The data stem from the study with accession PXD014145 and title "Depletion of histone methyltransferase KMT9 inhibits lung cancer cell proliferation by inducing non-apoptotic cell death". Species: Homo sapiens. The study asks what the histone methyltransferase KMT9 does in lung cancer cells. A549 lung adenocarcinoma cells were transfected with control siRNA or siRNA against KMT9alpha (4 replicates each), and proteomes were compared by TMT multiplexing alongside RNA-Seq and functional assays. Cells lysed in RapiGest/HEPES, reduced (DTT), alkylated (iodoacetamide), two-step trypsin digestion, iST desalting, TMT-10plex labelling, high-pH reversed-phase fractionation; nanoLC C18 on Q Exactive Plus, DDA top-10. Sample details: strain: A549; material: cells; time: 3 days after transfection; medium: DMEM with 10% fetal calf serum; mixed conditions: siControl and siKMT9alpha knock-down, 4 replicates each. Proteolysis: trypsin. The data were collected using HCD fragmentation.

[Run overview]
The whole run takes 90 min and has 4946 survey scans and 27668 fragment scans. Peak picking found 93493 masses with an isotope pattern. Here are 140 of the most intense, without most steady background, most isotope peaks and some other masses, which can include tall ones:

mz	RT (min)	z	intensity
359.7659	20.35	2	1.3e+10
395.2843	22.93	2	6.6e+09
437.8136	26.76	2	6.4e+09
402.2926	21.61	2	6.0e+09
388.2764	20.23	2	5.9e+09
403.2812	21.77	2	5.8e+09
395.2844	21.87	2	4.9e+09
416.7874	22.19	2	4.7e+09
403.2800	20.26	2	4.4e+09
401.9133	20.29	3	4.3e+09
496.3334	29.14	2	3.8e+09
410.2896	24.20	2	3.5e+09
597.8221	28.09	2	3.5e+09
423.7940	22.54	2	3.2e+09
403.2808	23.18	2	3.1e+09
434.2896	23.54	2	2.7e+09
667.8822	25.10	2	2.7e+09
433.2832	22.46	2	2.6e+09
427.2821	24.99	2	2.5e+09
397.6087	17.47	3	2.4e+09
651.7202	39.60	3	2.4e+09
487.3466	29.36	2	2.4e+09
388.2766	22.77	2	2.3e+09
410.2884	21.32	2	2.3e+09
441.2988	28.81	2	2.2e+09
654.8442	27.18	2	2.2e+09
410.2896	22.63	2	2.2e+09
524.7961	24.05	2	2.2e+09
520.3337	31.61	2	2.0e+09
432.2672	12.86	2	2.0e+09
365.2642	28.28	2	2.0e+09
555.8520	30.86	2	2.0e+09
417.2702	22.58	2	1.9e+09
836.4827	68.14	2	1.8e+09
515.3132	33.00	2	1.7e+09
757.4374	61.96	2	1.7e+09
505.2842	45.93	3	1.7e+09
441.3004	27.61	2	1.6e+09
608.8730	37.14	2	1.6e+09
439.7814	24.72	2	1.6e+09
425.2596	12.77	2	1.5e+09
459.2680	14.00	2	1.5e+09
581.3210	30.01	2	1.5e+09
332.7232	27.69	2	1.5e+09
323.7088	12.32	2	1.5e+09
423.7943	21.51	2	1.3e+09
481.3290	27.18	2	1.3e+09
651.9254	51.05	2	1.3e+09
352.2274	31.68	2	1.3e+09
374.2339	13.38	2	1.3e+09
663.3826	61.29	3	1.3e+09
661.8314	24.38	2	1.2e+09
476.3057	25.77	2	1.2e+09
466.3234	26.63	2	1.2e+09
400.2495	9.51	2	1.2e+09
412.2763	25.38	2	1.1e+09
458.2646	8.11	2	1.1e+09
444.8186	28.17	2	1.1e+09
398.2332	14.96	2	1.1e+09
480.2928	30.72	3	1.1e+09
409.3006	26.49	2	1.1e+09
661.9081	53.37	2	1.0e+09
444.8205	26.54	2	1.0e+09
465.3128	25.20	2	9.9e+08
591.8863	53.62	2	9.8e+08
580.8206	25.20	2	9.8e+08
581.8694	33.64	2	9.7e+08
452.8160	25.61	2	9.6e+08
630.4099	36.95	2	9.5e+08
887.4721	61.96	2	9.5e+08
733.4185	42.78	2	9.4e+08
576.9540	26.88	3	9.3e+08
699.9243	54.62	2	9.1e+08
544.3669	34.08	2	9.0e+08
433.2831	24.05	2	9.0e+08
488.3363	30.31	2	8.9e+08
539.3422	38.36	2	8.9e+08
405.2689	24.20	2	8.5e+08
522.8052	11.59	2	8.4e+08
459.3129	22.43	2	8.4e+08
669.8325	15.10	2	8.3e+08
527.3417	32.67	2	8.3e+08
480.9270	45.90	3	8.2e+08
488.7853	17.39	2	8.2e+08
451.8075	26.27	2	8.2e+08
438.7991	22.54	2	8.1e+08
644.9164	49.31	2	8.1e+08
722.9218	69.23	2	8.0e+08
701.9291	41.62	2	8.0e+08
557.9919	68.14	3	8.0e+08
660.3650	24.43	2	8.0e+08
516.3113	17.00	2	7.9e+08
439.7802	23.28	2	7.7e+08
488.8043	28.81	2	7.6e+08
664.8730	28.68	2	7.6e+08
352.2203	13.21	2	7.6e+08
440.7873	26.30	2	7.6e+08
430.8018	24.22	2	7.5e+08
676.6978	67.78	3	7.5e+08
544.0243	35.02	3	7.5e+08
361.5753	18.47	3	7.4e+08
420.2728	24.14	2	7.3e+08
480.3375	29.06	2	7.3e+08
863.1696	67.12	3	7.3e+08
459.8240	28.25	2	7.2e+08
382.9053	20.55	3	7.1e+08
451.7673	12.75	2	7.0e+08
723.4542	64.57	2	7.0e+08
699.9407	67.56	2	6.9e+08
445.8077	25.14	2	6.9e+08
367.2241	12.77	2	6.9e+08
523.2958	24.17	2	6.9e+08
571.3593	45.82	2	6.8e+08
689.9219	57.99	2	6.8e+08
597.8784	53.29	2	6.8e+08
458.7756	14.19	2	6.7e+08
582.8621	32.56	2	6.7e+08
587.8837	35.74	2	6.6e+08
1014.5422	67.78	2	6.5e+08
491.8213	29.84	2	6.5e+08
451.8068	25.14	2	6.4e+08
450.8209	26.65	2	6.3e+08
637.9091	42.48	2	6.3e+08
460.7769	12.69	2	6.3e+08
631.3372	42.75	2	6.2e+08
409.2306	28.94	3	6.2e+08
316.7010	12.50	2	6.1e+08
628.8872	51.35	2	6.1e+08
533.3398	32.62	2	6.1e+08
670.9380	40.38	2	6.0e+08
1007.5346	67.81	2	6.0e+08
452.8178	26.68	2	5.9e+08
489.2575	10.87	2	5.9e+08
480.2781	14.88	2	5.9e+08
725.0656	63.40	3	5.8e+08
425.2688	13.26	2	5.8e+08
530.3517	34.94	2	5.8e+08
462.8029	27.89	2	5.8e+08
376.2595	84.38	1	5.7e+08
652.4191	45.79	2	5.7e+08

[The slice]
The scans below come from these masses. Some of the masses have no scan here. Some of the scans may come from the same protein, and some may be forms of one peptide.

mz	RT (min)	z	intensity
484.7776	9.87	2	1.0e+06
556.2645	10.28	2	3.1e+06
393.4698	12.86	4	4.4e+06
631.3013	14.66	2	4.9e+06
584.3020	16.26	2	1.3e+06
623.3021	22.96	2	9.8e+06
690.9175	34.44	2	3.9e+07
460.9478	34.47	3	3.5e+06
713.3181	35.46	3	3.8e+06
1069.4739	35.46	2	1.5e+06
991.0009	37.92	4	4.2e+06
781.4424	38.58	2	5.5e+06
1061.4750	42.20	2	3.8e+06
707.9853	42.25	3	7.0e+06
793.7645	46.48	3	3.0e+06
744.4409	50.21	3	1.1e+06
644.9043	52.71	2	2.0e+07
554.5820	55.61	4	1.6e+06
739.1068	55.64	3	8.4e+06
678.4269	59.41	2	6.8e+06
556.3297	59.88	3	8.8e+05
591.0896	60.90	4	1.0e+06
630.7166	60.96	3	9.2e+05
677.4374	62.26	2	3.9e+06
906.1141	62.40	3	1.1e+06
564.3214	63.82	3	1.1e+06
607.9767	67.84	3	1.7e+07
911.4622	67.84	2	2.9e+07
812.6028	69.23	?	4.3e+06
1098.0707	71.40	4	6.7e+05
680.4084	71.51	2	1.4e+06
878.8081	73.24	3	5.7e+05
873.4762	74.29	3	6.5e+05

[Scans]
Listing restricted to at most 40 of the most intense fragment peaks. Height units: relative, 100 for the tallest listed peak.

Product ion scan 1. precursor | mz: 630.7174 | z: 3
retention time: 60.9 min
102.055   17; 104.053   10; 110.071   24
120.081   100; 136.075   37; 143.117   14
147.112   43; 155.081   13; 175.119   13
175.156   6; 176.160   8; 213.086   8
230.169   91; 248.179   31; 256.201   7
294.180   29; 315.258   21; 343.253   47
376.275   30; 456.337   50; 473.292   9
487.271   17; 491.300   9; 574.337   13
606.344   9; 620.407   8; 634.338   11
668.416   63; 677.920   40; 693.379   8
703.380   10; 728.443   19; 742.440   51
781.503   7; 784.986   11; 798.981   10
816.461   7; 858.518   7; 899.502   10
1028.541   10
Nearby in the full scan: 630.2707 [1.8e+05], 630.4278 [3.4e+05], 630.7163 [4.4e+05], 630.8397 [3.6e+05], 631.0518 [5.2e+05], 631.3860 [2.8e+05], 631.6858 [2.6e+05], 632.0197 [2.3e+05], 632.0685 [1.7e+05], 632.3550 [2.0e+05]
Shortlist: unassigned

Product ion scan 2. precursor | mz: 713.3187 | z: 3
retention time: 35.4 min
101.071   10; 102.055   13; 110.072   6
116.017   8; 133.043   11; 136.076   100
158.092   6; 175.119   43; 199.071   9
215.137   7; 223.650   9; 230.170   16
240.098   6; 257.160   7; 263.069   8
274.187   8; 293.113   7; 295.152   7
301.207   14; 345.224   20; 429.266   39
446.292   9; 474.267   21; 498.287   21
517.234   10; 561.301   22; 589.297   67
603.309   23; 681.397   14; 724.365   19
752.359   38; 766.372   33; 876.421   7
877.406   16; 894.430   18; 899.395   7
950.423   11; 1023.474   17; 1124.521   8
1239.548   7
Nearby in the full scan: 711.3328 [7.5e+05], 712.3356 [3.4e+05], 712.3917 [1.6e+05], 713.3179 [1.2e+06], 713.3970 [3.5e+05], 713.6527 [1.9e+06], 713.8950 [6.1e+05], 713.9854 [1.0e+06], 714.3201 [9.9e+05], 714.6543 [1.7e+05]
Shortlist: {"(+229.16)-AQC(+57.02)YM(+15.99)DTEQYEEAVR": "high"}
From: DnaJ homolog subfamily C member 7 (DNAJC7, Q99615)
Identified fragments: 101.071 Q immonium; 102.055 E immonium; 133.043 C(cam) immonium; 136.076 Y immonium; 158.092 y_1-NH3; 175.119 y_1; 230.170 whole tag; 257.160 y_2-NH3; 263.069 int. M(+15.99)D; 274.187 y_2; 293.113 int. YE; 301.207 b_1; 345.224 y_3; 429.266 b_2; 474.267 y_4; 561.301 a_3; 589.297 b_3; 603.309 y_5; 724.365 a_4; 752.359 b_4; 766.372 y_6; 876.421 y_7-H2O; 877.406 y_7-NH3; 894.430 y_7; 899.395 b_5; 950.423 b_6-CH4SO; 1023.474 y_8; 1124.521 y_9; 1239.548 y_10

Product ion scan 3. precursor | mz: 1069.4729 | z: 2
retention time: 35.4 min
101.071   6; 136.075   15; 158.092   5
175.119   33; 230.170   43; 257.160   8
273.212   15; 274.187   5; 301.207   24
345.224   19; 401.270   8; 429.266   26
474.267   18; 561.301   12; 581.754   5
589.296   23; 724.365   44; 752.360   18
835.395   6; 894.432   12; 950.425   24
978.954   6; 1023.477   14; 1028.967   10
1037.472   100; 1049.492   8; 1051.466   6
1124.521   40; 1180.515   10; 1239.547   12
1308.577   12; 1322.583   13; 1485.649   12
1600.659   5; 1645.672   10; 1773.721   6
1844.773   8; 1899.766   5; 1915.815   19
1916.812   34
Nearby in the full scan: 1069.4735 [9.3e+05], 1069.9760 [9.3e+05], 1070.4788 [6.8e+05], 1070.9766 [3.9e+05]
Same neutral mass as scan 2, at another charge and at about the same time. Shared peaks include that scan's y_1, y_2, y_3, y_4, y_7, y_8, y_9 and y_10.
Shortlist: {"(+229.16)-AQC(+57.02)YM(+15.99)DTEQYEEAVR": "high"}
From: DnaJ homolog subfamily C member 7 (DNAJC7, Q99615)
Identified fragments: 101.071 Q immonium; 136.075 Y immonium; 158.092 y_1-NH3; 175.119 y_1; 230.170 whole tag; 257.160 y_2-NH3; 273.212 a_1; 274.187 y_2; 301.207 b_1; 345.224 y_3; 401.270 a_2; 429.266 b_2; 474.267 y_4; 561.301 a_3; 589.296 b_3; 724.365 a_4; 752.360 b_4; 835.395 b_5-CH4SO; 894.432 y_7; 950.425 b_6-CH4SO; 1023.477 y_8; 1037.472 parent-CH4SO++; 1051.466 b_7-CH4SO; 1124.521 y_9; 1180.515 b_8-CH4SO; 1239.547 y_10; 1308.577 b_9-CH4SO; 1322.583 y_11-CH4SO; 1485.649 y_12-CH4SO; 1645.672 y_13-CH4SO

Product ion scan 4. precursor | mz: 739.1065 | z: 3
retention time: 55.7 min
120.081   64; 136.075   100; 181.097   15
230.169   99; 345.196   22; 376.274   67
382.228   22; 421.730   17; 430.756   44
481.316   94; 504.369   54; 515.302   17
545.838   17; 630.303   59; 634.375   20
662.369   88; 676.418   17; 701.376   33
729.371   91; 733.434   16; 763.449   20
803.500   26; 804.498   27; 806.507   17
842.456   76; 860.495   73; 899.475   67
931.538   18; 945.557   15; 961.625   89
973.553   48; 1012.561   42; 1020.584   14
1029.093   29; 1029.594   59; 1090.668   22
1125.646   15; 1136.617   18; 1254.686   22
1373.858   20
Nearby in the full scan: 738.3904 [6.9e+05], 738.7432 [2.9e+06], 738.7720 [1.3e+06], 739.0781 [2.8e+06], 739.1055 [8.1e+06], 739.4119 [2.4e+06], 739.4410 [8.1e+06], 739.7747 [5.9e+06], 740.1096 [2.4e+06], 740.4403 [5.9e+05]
Shortlist: {"(+229.16)-DNNGVIGLLEPMK(+229.16)K(+229.16)": "high"}
From: Regulator of chromosome condensation (RCC1, P18754)
Identified fragments: 230.169 whole tag; 345.196 b_1; 376.274 y_1; 481.316 y_4++; 545.838 y_5++; 630.303 b_4; 701.376 a_5; 729.371 b_5; 733.434 parent-NH3+++; 842.456 b_6; 899.475 b_7; 961.625 y_4; 1012.561 b_8; 1090.668 y_5; 1125.646 b_9; 1254.686 b_10; 1373.858 y_8

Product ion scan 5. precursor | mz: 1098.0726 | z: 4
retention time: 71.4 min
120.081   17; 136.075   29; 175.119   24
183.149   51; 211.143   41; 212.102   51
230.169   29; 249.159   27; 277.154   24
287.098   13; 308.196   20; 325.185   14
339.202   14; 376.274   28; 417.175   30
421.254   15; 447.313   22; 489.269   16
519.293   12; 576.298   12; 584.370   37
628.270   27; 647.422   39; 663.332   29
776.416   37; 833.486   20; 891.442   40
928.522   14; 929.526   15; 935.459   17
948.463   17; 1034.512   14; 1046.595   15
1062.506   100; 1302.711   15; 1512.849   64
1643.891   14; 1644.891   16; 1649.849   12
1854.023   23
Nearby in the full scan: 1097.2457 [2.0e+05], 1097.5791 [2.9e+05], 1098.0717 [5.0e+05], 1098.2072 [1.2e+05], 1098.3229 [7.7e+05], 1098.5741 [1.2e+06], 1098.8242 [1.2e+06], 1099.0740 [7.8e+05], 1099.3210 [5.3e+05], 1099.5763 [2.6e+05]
Shortlist: {"(+229.16)-MQSSIN(+0.98)GNPPLPNPFGDPNLSQPIMPIQQNVADILFVR": "fairly high"}
From: Ubiquitin carboxyl-terminal hydrolase 9X (USP9X, Q93008)
Identified fragments: 120.081 F immonium; 175.119 y_1; 183.149 int. PL-CO; 211.143 int. PL; 212.102 int. NP; 230.169 whole tag; 287.098 int. N(+0.98)GN; 308.196 int. PPL; 325.185 int. LPN; 339.202 int. QPI; 417.175 int. PFGD; 421.254 y_3; 489.269 b_2; 519.293 int. PPLPN; 576.298 b_3; 628.270 int. PNPFGD; 647.422 y_5; 663.332 b_4; 776.416 b_5; 833.486 y_7; 891.442 b_6; 948.463 b_7; 1034.512 a_8; 1046.595 y_9; 1062.506 b_8; 1302.711 y_11; 1512.849 y_13; 1643.891 y_14; 1644.891 y_14 isotope; 1854.023 y_16

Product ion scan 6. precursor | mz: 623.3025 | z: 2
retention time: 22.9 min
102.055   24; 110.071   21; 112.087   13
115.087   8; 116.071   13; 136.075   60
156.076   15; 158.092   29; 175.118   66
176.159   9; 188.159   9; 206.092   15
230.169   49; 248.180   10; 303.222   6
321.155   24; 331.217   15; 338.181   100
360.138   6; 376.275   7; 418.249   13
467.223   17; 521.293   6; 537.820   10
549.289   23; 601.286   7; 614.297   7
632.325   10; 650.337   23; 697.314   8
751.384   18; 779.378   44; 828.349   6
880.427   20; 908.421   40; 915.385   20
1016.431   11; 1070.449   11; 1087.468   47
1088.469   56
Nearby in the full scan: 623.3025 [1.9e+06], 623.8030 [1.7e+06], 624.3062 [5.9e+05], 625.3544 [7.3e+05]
Shortlist: {"(+229.16)-TSMTEEYR": "high"}
From: Far upstream element-binding protein 2 (KHSRP, Q92945)
Identified fragments: 102.055 E immonium; 112.087 R-NH3 immonium; 136.075 Y immonium; 158.092 y_1-NH3; 175.118 y_1; 230.169 whole tag; 303.222 a_1; 321.155 y_2-NH3; 331.217 b_1; 338.181 y_2; 360.138 int. TEE; 418.249 b_2; 467.223 y_3; 521.293 a_3; 549.289 b_3; 614.297 parent-H2O++; 632.325 b_4-H2O; 650.337 b_4; 697.314 y_5; 751.384 a_5; 779.378 b_5; 828.349 y_6; 880.427 a_6; 908.421 b_6; 915.385 y_7

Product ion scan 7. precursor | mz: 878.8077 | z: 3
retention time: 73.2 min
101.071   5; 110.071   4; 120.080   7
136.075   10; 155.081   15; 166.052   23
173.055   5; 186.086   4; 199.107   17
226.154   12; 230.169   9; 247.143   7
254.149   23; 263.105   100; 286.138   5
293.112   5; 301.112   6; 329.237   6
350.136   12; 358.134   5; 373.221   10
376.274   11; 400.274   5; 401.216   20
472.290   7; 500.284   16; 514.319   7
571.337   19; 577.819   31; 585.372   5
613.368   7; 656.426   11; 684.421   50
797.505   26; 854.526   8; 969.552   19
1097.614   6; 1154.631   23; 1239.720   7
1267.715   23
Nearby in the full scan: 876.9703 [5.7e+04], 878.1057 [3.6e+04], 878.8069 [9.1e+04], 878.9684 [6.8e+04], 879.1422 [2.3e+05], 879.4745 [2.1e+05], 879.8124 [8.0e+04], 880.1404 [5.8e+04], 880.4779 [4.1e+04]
Shortlist: {"(+229.16)-VANGLLGDQGLPGVFVLYELSPM(+15.99)": "high"}
From: Endoplasmic reticulum-Golgi intermediate compartment protein 3 (ERGIC3, Q9Y282)
Identified fragments: 101.071 Q immonium; 120.080 F immonium; 136.075 Y immonium; 155.081 int. PG; 166.052 y_1; 173.055 int. GD; 186.086 int. AN; 199.107 y_2-CH4SO; 230.169 whole tag; 247.143 int. VF; 254.149 int. PGV; 263.105 y_2; 286.138 y_3-CH4SO; 293.112 int. YE; 301.112 int. GDQ; 329.237 b_1; 350.136 y_3; 358.134 int. GDQG; 400.274 b_2; 401.216 int. PGVF; 500.284 int. PGVFV; 514.319 b_3; 571.337 b_4; 613.368 int. PGVFVL; 656.426 a_5; 684.421 b_5; 797.505 b_6; 854.526 b_7; 969.552 b_8; 1097.614 b_9; 1154.631 b_10; 1239.720 a_11; 1267.715 b_11

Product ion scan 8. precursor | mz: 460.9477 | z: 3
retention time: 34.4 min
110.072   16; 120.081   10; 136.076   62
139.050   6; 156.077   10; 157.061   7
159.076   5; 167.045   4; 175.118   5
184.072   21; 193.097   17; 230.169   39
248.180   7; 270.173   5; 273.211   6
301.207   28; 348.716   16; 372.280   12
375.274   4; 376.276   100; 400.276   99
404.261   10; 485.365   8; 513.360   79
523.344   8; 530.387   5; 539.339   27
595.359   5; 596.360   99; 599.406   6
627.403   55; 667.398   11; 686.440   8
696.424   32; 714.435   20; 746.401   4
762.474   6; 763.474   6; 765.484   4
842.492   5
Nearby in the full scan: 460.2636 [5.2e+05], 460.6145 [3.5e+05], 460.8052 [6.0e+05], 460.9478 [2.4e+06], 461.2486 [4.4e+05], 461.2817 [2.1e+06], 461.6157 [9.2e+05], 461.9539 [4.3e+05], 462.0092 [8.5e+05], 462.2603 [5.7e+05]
Shortlist: {"(+229.16)-AVINSAGYK(+229.16)": "high"}
From: Protein Niban 2 (NIBAN2, Q96TA1)
Identified fragments: 136.076 Y immonium; 159.076 int. SA; 230.169 whole tag; 270.173 y_2++; 273.211 a_1; 301.207 b_1; 372.280 a_2; 376.276 y_1; 400.276 b_2; 485.365 a_3; 513.360 b_3; 539.339 y_2; 596.360 y_3; 599.406 a_4; 627.403 b_4; 667.398 y_4; 686.440 a_5; 696.424 b_5-H2O; 714.435 b_5; 842.492 b_7

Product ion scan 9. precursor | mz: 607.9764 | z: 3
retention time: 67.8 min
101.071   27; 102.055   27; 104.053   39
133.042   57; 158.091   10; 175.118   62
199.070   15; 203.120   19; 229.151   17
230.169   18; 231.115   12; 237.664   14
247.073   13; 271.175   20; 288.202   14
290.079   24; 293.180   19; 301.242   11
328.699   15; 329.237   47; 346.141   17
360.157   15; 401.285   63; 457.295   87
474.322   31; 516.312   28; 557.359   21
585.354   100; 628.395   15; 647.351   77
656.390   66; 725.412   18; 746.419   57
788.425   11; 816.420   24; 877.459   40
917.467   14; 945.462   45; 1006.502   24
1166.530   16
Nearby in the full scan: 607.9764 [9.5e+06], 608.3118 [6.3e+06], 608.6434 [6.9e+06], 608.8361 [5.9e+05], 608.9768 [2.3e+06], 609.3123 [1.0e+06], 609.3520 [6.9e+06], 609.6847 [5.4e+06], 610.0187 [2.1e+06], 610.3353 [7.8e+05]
Shortlist: {"(+229.16)-VQQAC(+57.02)EMVMDILR": "high"}
From: Far upstream element-binding protein 2 (KHSRP, Q92945)
Identified fragments: 101.071 Q immonium; 102.055 E immonium; 104.053 M immonium; 133.042 C(cam) immonium; 158.091 y_1-NH3; 175.118 y_1; 203.120 int. MV-CO; 230.169 whole tag; 231.115 int. MV; 247.073 int. MD; 271.175 y_2-NH3; 288.202 y_2; 290.079 int. C(+57.02)E; 301.242 a_1; 329.237 b_1; 346.141 int. VMD; 360.157 int. EMV; 401.285 y_3; 457.295 b_2; 516.312 y_4; 557.359 a_3; 585.354 b_3; 628.395 a_4; 647.351 y_5; 656.390 b_4; 746.419 y_6; 788.425 a_5; 816.420 b_5; 877.459 y_7; 917.467 a_6; 945.462 b_6; 1006.502 y_8; 1166.530 y_9

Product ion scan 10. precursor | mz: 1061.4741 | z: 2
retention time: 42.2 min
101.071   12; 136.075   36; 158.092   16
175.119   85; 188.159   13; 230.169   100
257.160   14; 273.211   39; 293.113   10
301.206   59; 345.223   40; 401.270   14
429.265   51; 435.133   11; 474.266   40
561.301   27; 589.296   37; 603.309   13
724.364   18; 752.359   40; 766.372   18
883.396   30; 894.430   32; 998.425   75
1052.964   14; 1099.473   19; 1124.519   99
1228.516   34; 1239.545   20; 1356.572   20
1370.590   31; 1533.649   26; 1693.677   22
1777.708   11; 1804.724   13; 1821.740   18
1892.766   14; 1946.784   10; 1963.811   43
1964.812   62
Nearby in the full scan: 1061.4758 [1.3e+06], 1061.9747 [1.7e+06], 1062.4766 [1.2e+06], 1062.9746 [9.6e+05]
Against scan 3, the neutral mass is about 16.00 Da lighter. The peaks in common include scan 3's b_3, b_4, y_1, y_3, y_4, y_7, y_9 and y_10.
Shortlist: {"(+229.16)-AQC(+57.02)YMDTEQYEEAVR": "high"}
From: DnaJ homolog subfamily C member 7 (DNAJC7, Q99615)
Identified fragments: 101.071 Q immonium; 136.075 Y immonium; 158.092 y_1-NH3; 175.119 y_1; 230.169 whole tag; 257.160 y_2-NH3; 273.211 a_1; 293.113 int. YE; 301.206 b_1; 345.223 y_3; 401.270 a_2; 429.265 b_2; 474.266 y_4; 561.301 a_3; 589.296 b_3; 603.309 y_5; 724.364 a_4; 752.359 b_4; 766.372 y_6; 883.396 b_5; 894.430 y_7; 998.425 b_6; 1052.964 parent-NH3++; 1099.473 b_7; 1124.519 y_9; 1228.516 b_8; 1239.545 y_10; 1356.572 b_9; 1370.590 y_11; 1533.649 y_12; 1693.677 y_13; 1777.708 b_12; 1804.724 y_14-NH3; 1821.740 y_14

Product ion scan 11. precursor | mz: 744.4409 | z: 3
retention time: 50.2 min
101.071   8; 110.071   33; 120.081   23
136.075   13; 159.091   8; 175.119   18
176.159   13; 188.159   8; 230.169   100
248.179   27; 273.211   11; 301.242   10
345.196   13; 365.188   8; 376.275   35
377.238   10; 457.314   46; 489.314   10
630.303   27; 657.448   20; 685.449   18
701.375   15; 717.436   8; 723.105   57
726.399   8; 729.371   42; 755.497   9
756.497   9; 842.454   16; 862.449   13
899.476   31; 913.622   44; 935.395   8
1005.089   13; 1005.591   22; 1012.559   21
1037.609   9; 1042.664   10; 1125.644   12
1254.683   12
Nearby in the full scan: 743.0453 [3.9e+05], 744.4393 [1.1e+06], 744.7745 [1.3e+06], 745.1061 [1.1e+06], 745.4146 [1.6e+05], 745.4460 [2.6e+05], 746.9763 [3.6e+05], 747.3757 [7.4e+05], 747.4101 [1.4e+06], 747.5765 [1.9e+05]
Compared with scan 4, the neutral mass is about 16.00 Da heavier. The peaks in common include scan 4's b_4, b_5, b_6, b_7, b_8, b_9, b_10 and y_1. Shifted by that mass, divided by the ion's charge: scan 4's y_4++ to 489.314.
Shortlist: {"(+229.16)-DNNGVIGLLEPM(+15.99)K(+229.16)K(+229.16)": "high"}
From: Regulator of chromosome condensation (RCC1, P18754)
Identified fragments: 230.169 whole tag; 345.196 b_1; 376.275 y_1; 457.314 y_4-CH4SO++; 489.314 y_4++; 630.303 b_4; 701.375 a_5; 723.105 parent-CH4SO+++; 729.371 b_5; 842.454 b_6; 899.476 b_7; 913.622 y_4-CH4SO; 1012.559 b_8; 1042.664 y_5-CH4SO; 1125.644 b_9; 1254.683 b_10

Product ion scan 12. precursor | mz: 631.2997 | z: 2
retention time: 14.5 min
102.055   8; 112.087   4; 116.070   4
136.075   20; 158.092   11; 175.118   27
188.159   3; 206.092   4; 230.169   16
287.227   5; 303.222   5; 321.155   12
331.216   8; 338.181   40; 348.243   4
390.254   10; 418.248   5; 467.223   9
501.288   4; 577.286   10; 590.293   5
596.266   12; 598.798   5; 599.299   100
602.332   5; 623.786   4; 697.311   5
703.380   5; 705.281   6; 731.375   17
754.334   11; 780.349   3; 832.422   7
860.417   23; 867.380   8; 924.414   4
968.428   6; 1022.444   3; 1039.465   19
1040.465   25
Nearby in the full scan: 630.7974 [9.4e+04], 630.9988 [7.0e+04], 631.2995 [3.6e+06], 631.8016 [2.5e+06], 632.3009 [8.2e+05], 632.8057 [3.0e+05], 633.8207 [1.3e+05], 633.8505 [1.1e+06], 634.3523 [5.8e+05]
Compared with scan 6, the neutral mass is about 15.99 Da heavier. Shared peaks include scan 6's b_1, b_2, y_1, y_2, y_3 and y_5. Moved by the same mass: that scan's b_6 to 924.414.
Shortlist: {"(+229.16)-TSM(+15.99)TEEYR": "high"}
From: Far upstream element-binding protein 2 (KHSRP, Q92945)
Identified fragments: 102.055 E immonium; 112.087 R-NH3 immonium; 136.075 Y immonium; 158.092 y_1-NH3; 175.118 y_1; 230.169 whole tag; 303.222 a_1; 321.155 y_2-NH3; 331.216 b_1; 338.181 y_2; 390.254 a_2; 418.248 b_2; 467.223 y_3; 501.288 b_3-CH4SO; 596.266 y_4; 599.299 parent-CH4SO++; 602.332 b_4-CH4SO; 697.311 y_5; 731.375 b_5-CH4SO; 780.349 y_6-CH4SO; 860.417 b_6-CH4SO; 867.380 y_7-CH4SO; 924.414 b_6

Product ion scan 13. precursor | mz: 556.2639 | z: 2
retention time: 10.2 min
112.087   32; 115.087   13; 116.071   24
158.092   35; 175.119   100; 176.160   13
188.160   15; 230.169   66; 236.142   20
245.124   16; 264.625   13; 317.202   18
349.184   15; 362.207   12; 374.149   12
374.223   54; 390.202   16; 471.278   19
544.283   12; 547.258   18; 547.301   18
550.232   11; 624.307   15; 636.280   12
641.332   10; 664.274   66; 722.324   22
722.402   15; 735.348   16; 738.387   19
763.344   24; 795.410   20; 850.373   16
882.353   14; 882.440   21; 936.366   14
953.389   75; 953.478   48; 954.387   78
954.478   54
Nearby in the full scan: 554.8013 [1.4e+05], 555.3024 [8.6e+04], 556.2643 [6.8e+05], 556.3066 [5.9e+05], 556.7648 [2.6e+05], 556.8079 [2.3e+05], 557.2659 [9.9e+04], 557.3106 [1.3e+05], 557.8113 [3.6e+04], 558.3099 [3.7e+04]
Shortlist: {"(+229.16)-C(+57.02)C(+57.02)NVSSR": "high"}
From: Ubiquitin carboxyl-terminal hydrolase 9X (USP9X, Q93008)
Identified fragments: 112.087 R-NH3 immonium; 158.092 y_1-NH3; 175.119 y_1; 230.169 whole tag; 245.124 y_2-NH3; 349.184 y_3; 362.207 a_1; 374.149 int. C(+57.02)NV; 390.202 b_1; 544.283 y_5-H2O; 547.258 parent-H2O++; 550.232 b_2; 636.280 a_3; 664.274 b_3; 722.324 y_6; 735.348 a_4; 763.344 b_4; 850.373 b_5

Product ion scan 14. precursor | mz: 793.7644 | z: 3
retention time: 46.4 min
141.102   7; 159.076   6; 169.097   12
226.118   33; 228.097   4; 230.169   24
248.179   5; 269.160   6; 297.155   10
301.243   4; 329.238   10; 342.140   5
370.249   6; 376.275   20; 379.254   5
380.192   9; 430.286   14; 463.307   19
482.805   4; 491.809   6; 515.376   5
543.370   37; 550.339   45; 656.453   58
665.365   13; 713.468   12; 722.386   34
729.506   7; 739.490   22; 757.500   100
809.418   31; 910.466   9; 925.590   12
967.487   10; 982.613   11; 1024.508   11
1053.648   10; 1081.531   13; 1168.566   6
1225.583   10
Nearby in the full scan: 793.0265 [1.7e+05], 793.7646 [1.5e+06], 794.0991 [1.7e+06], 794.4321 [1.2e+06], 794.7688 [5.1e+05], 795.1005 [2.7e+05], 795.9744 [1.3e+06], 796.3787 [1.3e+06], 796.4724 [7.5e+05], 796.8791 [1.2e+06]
Shortlist: {"(+229.16)-VTLLTPAGATGSGGGTSGDSSK(+229.16)": "high"}
From: Regulator of nonsense transcripts 3B (UPF3B, Q9BZI7)
Identified fragments: 141.102 int. PA-CO; 159.076 int. TG; 169.097 int. PA; 226.118 int. PAG; 230.169 whole tag; 297.155 int. PAGA; 301.243 a_1; 329.238 b_1; 376.275 y_1; 430.286 b_2; 463.307 y_2; 515.376 a_3; 543.370 b_3; 550.339 y_3; 656.453 b_4; 665.365 y_4; 722.386 y_5; 729.506 a_5; 739.490 b_5-H2O; 757.500 b_5; 809.418 y_6; 910.466 y_7; 925.590 b_7; 967.487 y_8; 982.613 b_8; 1024.508 y_9; 1053.648 b_9; 1081.531 y_10; 1168.566 y_11; 1225.583 y_12

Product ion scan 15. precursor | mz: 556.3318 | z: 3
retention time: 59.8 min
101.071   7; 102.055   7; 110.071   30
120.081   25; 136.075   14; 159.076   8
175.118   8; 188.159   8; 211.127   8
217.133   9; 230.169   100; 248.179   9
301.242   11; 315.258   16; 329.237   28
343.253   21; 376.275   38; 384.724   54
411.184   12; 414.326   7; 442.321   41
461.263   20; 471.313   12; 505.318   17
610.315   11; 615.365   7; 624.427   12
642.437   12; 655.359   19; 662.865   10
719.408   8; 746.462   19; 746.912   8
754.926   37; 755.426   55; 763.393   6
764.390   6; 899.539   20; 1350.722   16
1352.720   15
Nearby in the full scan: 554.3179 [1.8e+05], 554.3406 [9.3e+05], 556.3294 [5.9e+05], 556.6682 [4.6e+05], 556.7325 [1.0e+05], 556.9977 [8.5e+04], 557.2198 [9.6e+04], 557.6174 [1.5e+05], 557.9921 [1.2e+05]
Shortlist: no confident match

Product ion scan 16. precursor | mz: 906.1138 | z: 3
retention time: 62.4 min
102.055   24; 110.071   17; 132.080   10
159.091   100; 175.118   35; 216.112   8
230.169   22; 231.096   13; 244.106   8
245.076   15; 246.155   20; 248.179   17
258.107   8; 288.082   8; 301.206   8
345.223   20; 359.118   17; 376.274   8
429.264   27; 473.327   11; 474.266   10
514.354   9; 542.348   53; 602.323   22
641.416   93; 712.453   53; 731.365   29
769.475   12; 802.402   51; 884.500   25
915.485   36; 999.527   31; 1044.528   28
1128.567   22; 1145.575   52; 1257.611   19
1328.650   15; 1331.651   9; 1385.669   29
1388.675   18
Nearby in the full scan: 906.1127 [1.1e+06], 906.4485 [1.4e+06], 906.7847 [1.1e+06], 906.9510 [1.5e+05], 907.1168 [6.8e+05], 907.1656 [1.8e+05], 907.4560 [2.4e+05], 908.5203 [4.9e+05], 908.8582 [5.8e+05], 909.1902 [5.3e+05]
Shortlist: {"(+229.16)-AQLVAGDDEEAGWTELAEQEVAR": "high"}
From: BLOC-2 complex member HPS6 (HPS6, Q86YV9)
Identified fragments: 102.055 E immonium; 159.091 W immonium; 175.118 y_1; 216.112 int. GW-CO; 230.169 whole tag; 231.096 int. TE; 244.106 int. GW; 245.076 int. DE; 246.155 y_2; 258.107 int. EQ; 288.082 int. GDD; 301.206 b_1; 345.223 y_3; 359.118 int. AGDD; 429.264 b_2; 474.266 y_4; 514.354 a_3; 542.348 b_3; 602.323 y_5; 641.416 b_4; 712.453 b_5; 731.365 y_6; 769.475 b_6; 802.402 y_7; 884.500 b_7; 915.485 y_8; 999.527 b_8; 1044.528 y_9; 1128.567 b_9; 1145.575 y_10; 1257.611 b_10; 1328.650 b_11; 1331.651 y_11; 1385.669 b_12; 1388.675 y_12

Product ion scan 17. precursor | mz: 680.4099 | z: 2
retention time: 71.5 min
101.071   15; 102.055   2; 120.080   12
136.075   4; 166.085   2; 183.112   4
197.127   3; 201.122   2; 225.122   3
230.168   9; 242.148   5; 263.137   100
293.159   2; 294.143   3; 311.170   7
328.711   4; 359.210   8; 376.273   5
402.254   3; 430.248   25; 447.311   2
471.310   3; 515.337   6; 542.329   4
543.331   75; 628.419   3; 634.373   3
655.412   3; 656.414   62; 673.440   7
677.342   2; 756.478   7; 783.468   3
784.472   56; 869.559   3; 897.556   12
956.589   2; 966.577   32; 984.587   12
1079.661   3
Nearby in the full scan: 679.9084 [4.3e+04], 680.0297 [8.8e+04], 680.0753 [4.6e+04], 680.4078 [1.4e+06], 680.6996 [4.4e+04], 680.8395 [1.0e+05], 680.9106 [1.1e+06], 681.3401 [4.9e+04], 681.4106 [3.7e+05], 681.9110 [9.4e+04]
Shortlist: {"(+229.16)-EALLQISIPF": "high"}
From: Protein Niban 2 (NIBAN2, Q96TA1)
Identified fragments: 101.071 Q immonium; 102.055 E immonium; 120.080 F immonium; 166.085 y_1; 183.112 int. IS-H2O; 201.122 int. IS; 230.168 whole tag; 242.148 int. LQ; 263.137 y_2; 359.210 b_1; 402.254 a_2; 430.248 b_2; 515.337 a_3; 543.331 b_3; 628.419 a_4; 656.414 b_4; 756.478 a_5; 784.472 b_5; 869.559 a_6; 897.556 b_6; 956.589 a_7; 966.577 b_7-H2O; 984.587 b_7; 1079.661 b_8-H2O

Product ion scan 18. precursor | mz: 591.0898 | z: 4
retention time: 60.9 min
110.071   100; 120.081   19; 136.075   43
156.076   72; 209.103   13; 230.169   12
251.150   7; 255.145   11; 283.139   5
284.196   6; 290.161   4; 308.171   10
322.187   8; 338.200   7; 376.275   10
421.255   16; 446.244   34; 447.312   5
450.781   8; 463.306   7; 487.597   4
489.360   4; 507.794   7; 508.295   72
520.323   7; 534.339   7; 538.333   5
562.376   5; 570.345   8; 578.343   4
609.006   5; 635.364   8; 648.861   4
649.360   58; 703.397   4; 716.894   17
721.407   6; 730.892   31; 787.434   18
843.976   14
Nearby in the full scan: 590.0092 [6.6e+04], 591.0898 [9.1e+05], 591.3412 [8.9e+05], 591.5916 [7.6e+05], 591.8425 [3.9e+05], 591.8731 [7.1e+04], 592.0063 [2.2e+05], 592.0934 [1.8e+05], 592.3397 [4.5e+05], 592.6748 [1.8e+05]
Shortlist: {"(+229.16)-TDPK(+229.16)DPANYILHAVLVH": "high"}
From: Ubiquitin carboxyl-terminal hydrolase 7 (USP7, Q93009)
Identified fragments: 110.071 H immonium; 136.075 Y immonium; 156.076 y_1; 209.103 int. HA; 230.169 whole tag; 251.150 int. LH; 255.145 y_2; 283.139 int. PAN; 284.196 int. AVL; 308.171 int. HAV; 322.187 int. LHA; 338.200 y_6++; 421.255 int. LHAV; 446.244 b_2; 450.781 b_4++; 508.295 b_5++; 538.333 y_5; 570.345 int. DPK(+229.16); 649.360 b_8++; 730.892 b_9++; 787.434 b_10++; 843.976 b_11++

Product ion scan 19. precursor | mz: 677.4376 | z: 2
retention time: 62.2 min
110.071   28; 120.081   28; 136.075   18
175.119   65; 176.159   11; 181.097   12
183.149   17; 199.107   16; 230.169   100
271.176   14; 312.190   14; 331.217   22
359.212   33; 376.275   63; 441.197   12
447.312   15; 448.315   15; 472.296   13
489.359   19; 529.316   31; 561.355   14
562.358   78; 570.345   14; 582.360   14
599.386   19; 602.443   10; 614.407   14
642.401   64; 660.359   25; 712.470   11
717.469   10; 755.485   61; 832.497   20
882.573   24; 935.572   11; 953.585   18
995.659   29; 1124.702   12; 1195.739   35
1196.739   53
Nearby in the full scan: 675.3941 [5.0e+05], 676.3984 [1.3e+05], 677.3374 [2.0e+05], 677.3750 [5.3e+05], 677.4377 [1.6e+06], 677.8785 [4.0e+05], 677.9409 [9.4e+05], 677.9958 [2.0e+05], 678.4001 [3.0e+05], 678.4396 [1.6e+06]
Shortlist: {"(+229.16)-ELGIIPTIIR": "high"}
From: Probable aminopeptidase NPEPL1 (NPEPL1, Q8NDH3)
Identified fragments: 175.119 y_1; 230.169 whole tag; 271.176 y_2-NH3; 312.190 int. IPT; 331.217 a_1; 359.212 b_1; 472.296 b_2; 529.316 b_3; 582.360 y_5-NH3; 599.386 y_5; 614.407 a_4; 642.401 b_4; 712.470 y_6; 755.485 b_5; 882.573 y_8; 935.572 b_7-H2O; 953.585 b_7; 995.659 y_9

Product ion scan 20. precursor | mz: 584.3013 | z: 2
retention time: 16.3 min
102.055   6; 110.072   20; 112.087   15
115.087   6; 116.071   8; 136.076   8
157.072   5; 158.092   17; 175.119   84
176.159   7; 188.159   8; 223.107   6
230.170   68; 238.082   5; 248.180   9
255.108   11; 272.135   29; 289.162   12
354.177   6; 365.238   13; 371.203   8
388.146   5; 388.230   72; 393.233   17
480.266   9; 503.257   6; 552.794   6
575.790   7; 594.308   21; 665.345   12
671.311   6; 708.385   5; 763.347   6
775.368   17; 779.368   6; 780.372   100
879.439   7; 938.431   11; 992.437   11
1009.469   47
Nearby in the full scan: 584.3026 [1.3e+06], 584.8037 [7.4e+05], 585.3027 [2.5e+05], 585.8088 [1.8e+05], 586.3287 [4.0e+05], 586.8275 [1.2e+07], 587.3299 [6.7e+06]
Shortlist: {"(+229.16)-YSNADVNR": "high"}
From: Zinc finger homeobox protein 3 (ZFHX3, Q15911)
Identified fragments: 112.087 R-NH3 immonium; 136.076 Y immonium; 158.092 y_1-NH3; 175.119 y_1; 230.170 whole tag; 272.135 y_2-NH3; 289.162 y_2; 365.238 a_1; 371.203 y_3-NH3; 388.146 int. SNAD; 388.230 y_3; 393.233 b_1; 480.266 b_2; 503.257 y_4; 575.790 parent-NH3++; 594.308 b_3; 665.345 b_4; 671.311 y_6-NH3; 763.347 b_5-NH3; 775.368 y_7; 780.372 b_5; 879.439 b_6

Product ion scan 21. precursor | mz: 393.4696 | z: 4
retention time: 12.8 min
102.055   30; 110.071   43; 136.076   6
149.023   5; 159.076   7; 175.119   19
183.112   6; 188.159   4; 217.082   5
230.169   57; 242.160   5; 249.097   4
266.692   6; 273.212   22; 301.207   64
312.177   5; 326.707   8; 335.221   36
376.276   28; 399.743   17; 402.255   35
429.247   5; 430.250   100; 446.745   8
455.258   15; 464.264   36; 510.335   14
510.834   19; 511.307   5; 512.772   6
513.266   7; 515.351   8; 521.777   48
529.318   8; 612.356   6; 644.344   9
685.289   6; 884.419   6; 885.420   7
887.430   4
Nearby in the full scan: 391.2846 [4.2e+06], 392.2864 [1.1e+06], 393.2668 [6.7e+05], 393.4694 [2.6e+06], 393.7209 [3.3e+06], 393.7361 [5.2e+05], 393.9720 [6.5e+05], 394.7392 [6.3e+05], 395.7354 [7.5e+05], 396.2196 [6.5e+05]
Shortlist: {"(+229.16)-AEVDEEHRK(+229.16)": "high"}
From: Biogenesis of lysosome-related organelles complex 1 subunit 5 (BLOC1S5, Q8TDH9)
Identified fragments: 102.055 E immonium; 110.071 H immonium; 230.169 whole tag; 266.692 y_2++; 273.212 a_1; 301.207 b_1; 326.707 y_3-NH3++; 335.221 y_3++; 376.276 y_1; 399.743 y_4++; 402.255 a_2; 430.250 b_2; 455.258 y_5-H2O++; 464.264 y_5++; 511.307 b_3-H2O; 512.772 y_6-H2O++; 513.266 y_6-NH3++; 515.351 y_2-NH3; 521.777 y_6++; 529.318 b_3; 644.344 b_4; 884.419 b_6-H2O

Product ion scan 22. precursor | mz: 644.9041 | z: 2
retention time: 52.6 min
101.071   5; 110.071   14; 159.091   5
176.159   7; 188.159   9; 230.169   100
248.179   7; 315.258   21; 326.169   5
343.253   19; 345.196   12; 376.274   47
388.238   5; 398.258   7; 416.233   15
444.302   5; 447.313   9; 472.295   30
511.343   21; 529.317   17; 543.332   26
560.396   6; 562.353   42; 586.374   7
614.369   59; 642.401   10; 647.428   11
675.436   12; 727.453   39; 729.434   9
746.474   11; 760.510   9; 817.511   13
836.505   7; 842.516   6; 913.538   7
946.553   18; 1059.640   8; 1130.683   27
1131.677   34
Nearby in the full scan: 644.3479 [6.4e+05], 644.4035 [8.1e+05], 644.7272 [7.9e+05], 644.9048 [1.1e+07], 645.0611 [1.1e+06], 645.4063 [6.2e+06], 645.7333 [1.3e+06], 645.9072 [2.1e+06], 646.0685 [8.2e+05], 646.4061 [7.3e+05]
Shortlist: {"(+229.16)-IEAAIWK(+229.16)": "high"}
From: Large ribosomal subunit protein bL19m (MRPL19, P49406)
Identified fragments: 159.091 W immonium; 230.169 whole tag; 315.258 a_1; 343.253 b_1; 376.274 y_1; 444.302 a_2; 472.295 b_2; 543.332 b_3; 562.353 y_2; 586.374 a_4; 614.369 b_4; 675.436 y_3; 727.453 b_5; 746.474 y_4; 817.511 y_5; 913.538 b_6; 946.553 y_6

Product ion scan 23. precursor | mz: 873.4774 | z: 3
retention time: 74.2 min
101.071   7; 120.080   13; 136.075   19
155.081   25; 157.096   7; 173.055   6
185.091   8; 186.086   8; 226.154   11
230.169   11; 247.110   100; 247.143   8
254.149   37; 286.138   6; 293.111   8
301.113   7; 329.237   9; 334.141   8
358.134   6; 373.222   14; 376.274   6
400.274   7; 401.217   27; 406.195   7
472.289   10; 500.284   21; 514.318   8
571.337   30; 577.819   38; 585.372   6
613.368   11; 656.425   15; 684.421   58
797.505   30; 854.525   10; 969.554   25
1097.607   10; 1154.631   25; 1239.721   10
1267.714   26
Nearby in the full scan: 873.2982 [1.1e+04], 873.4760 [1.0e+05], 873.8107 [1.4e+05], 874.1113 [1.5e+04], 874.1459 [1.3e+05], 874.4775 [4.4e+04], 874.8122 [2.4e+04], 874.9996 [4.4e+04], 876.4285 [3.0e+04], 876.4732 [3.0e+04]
Compared with scan 7, this peptide measures about 15.99 Da lighter. Recurring here: scan 7's b_4, b_5, b_6, b_7, b_8, b_9, b_10 and b_11. Moved by the same mass: that scan's y_2 to 247.110, y_3 to 334.141.
Shortlist: {"(+229.16)-VANGLLGDQGLPGVFVLYELSPM": "high"}
From: Endoplasmic reticulum-Golgi intermediate compartment protein 3 (ERGIC3, Q9Y282)
Identified fragments: 101.071 Q immonium; 120.080 F immonium; 136.075 Y immonium; 155.081 int. PG; 157.096 int. GV; 173.055 int. GD; 185.091 int. SP; 186.086 int. AN; 230.169 whole tag; 247.110 y_2; 247.143 int. VF; 254.149 int. PGV; 286.138 int. LGD; 293.111 int. YE; 301.113 int. GDQ; 329.237 b_1; 334.141 y_3; 358.134 int. GDQG; 400.274 b_2; 401.217 int. PGVF; 406.195 int. LYE; 500.284 int. PGVFV; 514.318 b_3; 571.337 b_4; 613.368 int. PGVFVL; 656.425 a_5; 684.421 b_5; 797.505 b_6; 854.525 b_7; 969.554 b_8; 1097.607 b_9; 1154.631 b_10; 1239.721 a_11; 1267.714 b_11

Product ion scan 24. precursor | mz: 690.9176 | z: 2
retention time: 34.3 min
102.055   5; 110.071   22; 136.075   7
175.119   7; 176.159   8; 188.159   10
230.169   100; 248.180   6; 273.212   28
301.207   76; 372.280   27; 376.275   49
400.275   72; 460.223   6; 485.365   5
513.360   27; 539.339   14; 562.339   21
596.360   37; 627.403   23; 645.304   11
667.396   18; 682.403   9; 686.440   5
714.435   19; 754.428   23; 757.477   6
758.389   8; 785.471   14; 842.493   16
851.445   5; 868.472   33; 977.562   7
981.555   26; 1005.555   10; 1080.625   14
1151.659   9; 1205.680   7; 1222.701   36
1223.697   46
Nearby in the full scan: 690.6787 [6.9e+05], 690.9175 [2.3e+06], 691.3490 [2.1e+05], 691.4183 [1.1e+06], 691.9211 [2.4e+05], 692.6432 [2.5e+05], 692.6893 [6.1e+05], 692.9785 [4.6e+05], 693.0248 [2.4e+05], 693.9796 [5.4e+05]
Same neutral mass as scan 8, in a different charge state and at about the same time. The peaks in common include scan 8's b_3, b_4, b_5, b_7, y_1, y_2, y_3 and y_4.
Shortlist: {"(+229.16)-AVINSAGYK(+229.16)": "high"}
From: Protein Niban 2 (NIBAN2, Q96TA1)
Identified fragments: 136.075 Y immonium; 230.169 whole tag; 273.212 a_1; 301.207 b_1; 372.280 a_2; 376.275 y_1; 400.275 b_2; 485.365 a_3; 513.360 b_3; 539.339 y_2; 596.360 y_3; 627.403 b_4; 667.396 y_4; 682.403 parent-NH3++; 686.440 a_5; 714.435 b_5; 754.428 y_5; 757.477 a_6; 785.471 b_6; 842.493 b_7; 851.445 y_6-NH3; 868.472 y_6; 977.562 a_8; 981.555 y_7; 1005.555 b_8; 1080.625 y_8

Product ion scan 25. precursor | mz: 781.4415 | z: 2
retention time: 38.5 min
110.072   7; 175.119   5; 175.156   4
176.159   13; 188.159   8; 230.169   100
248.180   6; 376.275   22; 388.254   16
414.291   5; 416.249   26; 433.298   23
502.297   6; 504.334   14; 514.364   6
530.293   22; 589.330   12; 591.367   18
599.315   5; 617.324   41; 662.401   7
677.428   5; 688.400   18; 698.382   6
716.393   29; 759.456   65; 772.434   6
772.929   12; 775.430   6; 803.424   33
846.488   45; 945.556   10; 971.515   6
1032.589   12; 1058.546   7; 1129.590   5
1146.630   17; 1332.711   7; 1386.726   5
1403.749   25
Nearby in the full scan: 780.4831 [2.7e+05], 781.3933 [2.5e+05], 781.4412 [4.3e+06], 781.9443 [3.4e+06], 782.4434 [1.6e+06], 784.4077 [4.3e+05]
Shortlist: {"(+229.16)-WNSVSPASAGK(+229.16)": "high"}
From: Protein LYRIC (MTDH, Q86UE4)
Identified fragments: 230.169 whole tag; 376.275 y_1; 388.254 a_1; 416.249 b_1; 433.298 y_2; 502.297 a_2; 504.334 y_3; 530.293 b_2; 589.330 a_3; 591.367 y_4; 599.315 b_3-H2O; 617.324 b_3; 662.401 y_5; 688.400 a_4; 698.382 b_4-H2O; 716.393 b_4; 759.456 y_6; 772.434 parent-H2O++; 772.929 parent-NH3++; 775.430 a_5; 803.424 b_5; 846.488 y_7; 945.556 y_8; 971.515 b_7; 1032.589 y_9; 1058.546 b_8; 1129.590 b_9; 1146.630 y_10

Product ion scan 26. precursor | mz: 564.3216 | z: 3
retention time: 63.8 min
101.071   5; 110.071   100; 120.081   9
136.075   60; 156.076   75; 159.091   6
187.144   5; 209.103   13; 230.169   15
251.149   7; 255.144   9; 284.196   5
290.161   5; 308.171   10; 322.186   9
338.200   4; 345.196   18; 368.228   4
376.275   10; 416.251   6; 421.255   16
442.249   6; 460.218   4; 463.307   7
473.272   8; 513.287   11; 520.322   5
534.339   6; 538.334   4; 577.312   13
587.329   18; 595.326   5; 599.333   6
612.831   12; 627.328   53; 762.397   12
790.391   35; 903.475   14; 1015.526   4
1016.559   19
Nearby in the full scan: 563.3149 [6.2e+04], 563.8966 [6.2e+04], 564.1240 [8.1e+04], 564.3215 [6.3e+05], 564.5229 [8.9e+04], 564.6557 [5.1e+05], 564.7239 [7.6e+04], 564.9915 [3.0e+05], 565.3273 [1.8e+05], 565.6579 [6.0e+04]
Against scan 18, this peptide measures about 670.39 Da lighter. Recurring here: scan 18's y_1, y_2, y_5 and y_6++.
Shortlist: {"(+229.16)-DPANYILHAVLVH": "high"}
From: Ubiquitin carboxyl-terminal hydrolase 7 (USP7, Q93009)
Identified fragments: 110.071 H immonium; 136.075 Y immonium; 156.076 y_1; 209.103 int. HA; 230.169 whole tag; 251.149 int. LH; 255.144 y_2; 284.196 int. AVL; 308.171 int. HAV; 322.186 int. LHA; 338.200 y_6++; 345.196 b_1; 368.228 y_3; 421.255 int. LHAV; 442.249 b_2; 513.287 b_3; 538.334 y_5; 577.312 b_8++; 599.333 a_4; 612.831 b_9++; 627.328 b_4; 762.397 a_5; 790.391 b_5; 903.475 b_6; 1016.559 b_7

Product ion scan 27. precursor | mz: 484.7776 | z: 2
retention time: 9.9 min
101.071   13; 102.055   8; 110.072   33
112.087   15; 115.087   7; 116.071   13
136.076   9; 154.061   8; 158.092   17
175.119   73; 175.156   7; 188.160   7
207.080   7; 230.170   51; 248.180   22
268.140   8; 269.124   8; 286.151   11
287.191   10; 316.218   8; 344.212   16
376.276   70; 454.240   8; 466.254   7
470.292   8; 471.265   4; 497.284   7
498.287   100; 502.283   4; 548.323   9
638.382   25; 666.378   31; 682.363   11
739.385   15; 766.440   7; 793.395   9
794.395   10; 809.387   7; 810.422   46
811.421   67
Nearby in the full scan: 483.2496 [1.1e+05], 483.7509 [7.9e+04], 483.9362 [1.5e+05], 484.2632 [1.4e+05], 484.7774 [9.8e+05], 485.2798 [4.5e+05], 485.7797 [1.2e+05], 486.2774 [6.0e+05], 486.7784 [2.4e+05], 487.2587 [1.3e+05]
Shortlist: {"(+229.16)-GGPGPAQR": "high"}
From: pre-mRNA 3' end processing protein WDR33 (WDR33, Q9C0J8)
Identified fragments: 101.071 Q immonium; 112.087 R-NH3 immonium; 158.092 y_1-NH3; 175.119 y_1; 230.170 whole tag; 286.151 y_2-NH3; 287.191 b_1; 316.218 a_2; 344.212 b_2; 454.240 y_4-NH3; 470.292 a_4; 471.265 y_4; 498.287 b_4; 638.382 a_6; 666.378 b_6; 682.363 y_7

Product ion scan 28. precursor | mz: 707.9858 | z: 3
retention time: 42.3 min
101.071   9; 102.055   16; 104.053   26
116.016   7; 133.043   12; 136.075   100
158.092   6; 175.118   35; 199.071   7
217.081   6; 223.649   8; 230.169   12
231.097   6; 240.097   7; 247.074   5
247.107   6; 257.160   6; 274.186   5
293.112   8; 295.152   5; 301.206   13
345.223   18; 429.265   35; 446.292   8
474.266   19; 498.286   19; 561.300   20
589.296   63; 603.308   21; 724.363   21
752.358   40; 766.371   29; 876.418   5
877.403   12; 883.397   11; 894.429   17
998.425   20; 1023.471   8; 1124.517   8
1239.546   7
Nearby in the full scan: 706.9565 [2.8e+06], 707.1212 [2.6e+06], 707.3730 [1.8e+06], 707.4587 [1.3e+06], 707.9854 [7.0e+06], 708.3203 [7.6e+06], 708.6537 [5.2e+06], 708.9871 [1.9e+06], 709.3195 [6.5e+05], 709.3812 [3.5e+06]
The same neutral mass as scan 10, in a different charge state and at about the same time. Recurring here: that scan's y_1, y_3, y_4, y_5, y_6, y_7, y_9 and y_10.
Shortlist: {"(+229.16)-AQC(+57.02)YMDTEQYEEAVR": "high"}
From: DnaJ homolog subfamily C member 7 (DNAJC7, Q99615)
Identified fragments: 101.071 Q immonium; 102.055 E immonium; 104.053 M immonium; 133.043 C(cam) immonium; 136.075 Y immonium; 158.092 y_1-NH3; 175.118 y_1; 199.071 int. DT-H2O; 217.081 int. DT; 230.169 whole tag; 231.097 int. TE; 247.074 int. MD; 257.160 y_2-NH3; 274.186 y_2; 293.112 int. YE; 301.206 b_1; 345.223 y_3; 429.265 b_2; 474.266 y_4; 561.300 a_3; 589.296 b_3; 603.308 y_5; 724.363 a_4; 752.358 b_4; 766.371 y_6; 876.418 y_7-H2O; 877.403 y_7-NH3; 883.397 b_5; 894.429 y_7; 998.425 b_6; 1023.471 y_8; 1124.517 y_9; 1239.546 y_10

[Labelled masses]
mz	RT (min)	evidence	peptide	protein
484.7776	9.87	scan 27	(+229.16)-GGPGPAQR	WDR33
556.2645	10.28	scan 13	(+229.16)-C(+57.02)C(+57.02)NVSSR	USP9X
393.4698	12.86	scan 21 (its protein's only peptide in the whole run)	(+229.16)-AEVDEEHRK(+229.16)	BLOC1S5 (rests on one peptide)
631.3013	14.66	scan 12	(+229.16)-TSM(+15.99)TEEYR	KHSRP
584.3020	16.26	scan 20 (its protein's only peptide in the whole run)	(+229.16)-YSNADVNR	ZFHX3 (rests on one peptide)
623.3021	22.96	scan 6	(+229.16)-TSMTEEYR	KHSRP
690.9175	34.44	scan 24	(+229.16)-AVINSAGYK(+229.16)	NIBAN2
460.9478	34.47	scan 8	(+229.16)-AVINSAGYK(+229.16)	NIBAN2
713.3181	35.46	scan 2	(+229.16)-AQC(+57.02)YM(+15.99)DTEQYEEAVR	DNAJC7
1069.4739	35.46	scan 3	(+229.16)-AQC(+57.02)YM(+15.99)DTEQYEEAVR	DNAJC7
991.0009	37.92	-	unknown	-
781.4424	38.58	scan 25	(+229.16)-WNSVSPASAGK(+229.16)	MTDH
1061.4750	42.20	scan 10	(+229.16)-AQC(+57.02)YMDTEQYEEAVR	DNAJC7
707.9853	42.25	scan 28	(+229.16)-AQC(+57.02)YMDTEQYEEAVR	DNAJC7
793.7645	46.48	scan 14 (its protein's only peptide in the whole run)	(+229.16)-VTLLTPAGATGSGGGTSGDSSK(+229.16)	UPF3B (rests on one peptide)
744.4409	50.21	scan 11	(+229.16)-DNNGVIGLLEPM(+15.99)K(+229.16)K(+229.16)	RCC1
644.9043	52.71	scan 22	(+229.16)-IEAAIWK(+229.16)	MRPL19
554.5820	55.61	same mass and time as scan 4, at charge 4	(+229.16)-DNNGVIGLLEPMK(+229.16)K(+229.16)	RCC1
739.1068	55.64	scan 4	(+229.16)-DNNGVIGLLEPMK(+229.16)K(+229.16)	RCC1
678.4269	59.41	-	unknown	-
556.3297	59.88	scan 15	unknown	-
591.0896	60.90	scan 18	(+229.16)-TDPK(+229.16)DPANYILHAVLVH	USP7
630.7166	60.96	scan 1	unknown	-
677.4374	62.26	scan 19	(+229.16)-ELGIIPTIIR	NPEPL1
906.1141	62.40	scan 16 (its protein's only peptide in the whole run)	(+229.16)-AQLVAGDDEEAGWTELAEQEVAR	HPS6 (rests on one peptide)
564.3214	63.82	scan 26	(+229.16)-DPANYILHAVLVH	USP7
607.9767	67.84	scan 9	(+229.16)-VQQAC(+57.02)EMVMDILR	KHSRP
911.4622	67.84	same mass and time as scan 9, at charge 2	(+229.16)-VQQAC(+57.02)EMVMDILR	KHSRP
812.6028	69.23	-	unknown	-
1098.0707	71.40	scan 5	(+229.16)-MQSSIN(+0.98)GNPPLPNPFGDPNLSQPIMPIQQNVADILFVR	USP9X
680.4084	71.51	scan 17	(+229.16)-EALLQISIPF	NIBAN2
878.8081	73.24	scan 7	(+229.16)-VANGLLGDQGLPGVFVLYELSPM(+15.99)	ERGIC3
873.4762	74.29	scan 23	(+229.16)-VANGLLGDQGLPGVFVLYELSPM	ERGIC3

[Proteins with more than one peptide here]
- Scans 5 and 13: 2 peptides of Ubiquitin carboxyl-terminal hydrolase 9X (USP9X, Q93008). These scans cover residues 2238-2282 of its 2554 residues.
- Scans 6, 9 and 12: 2 peptides of Far upstream element-binding protein 2 (KHSRP, Q92945). These scans cover residues 143-150 and 292-304 of its 711 residues.
- Scans 8, 17 and 24: 2 peptides of Protein Niban 2 (NIBAN2, Q96TA1). These scans cover residues 115-123 and 494-503 of its 746 residues.
- Scans 18 and 26: 2 peptides of Ubiquitin carboxyl-terminal hydrolase 7 (USP7, Q93009). These scans cover residues 440-456 of its 1102 residues.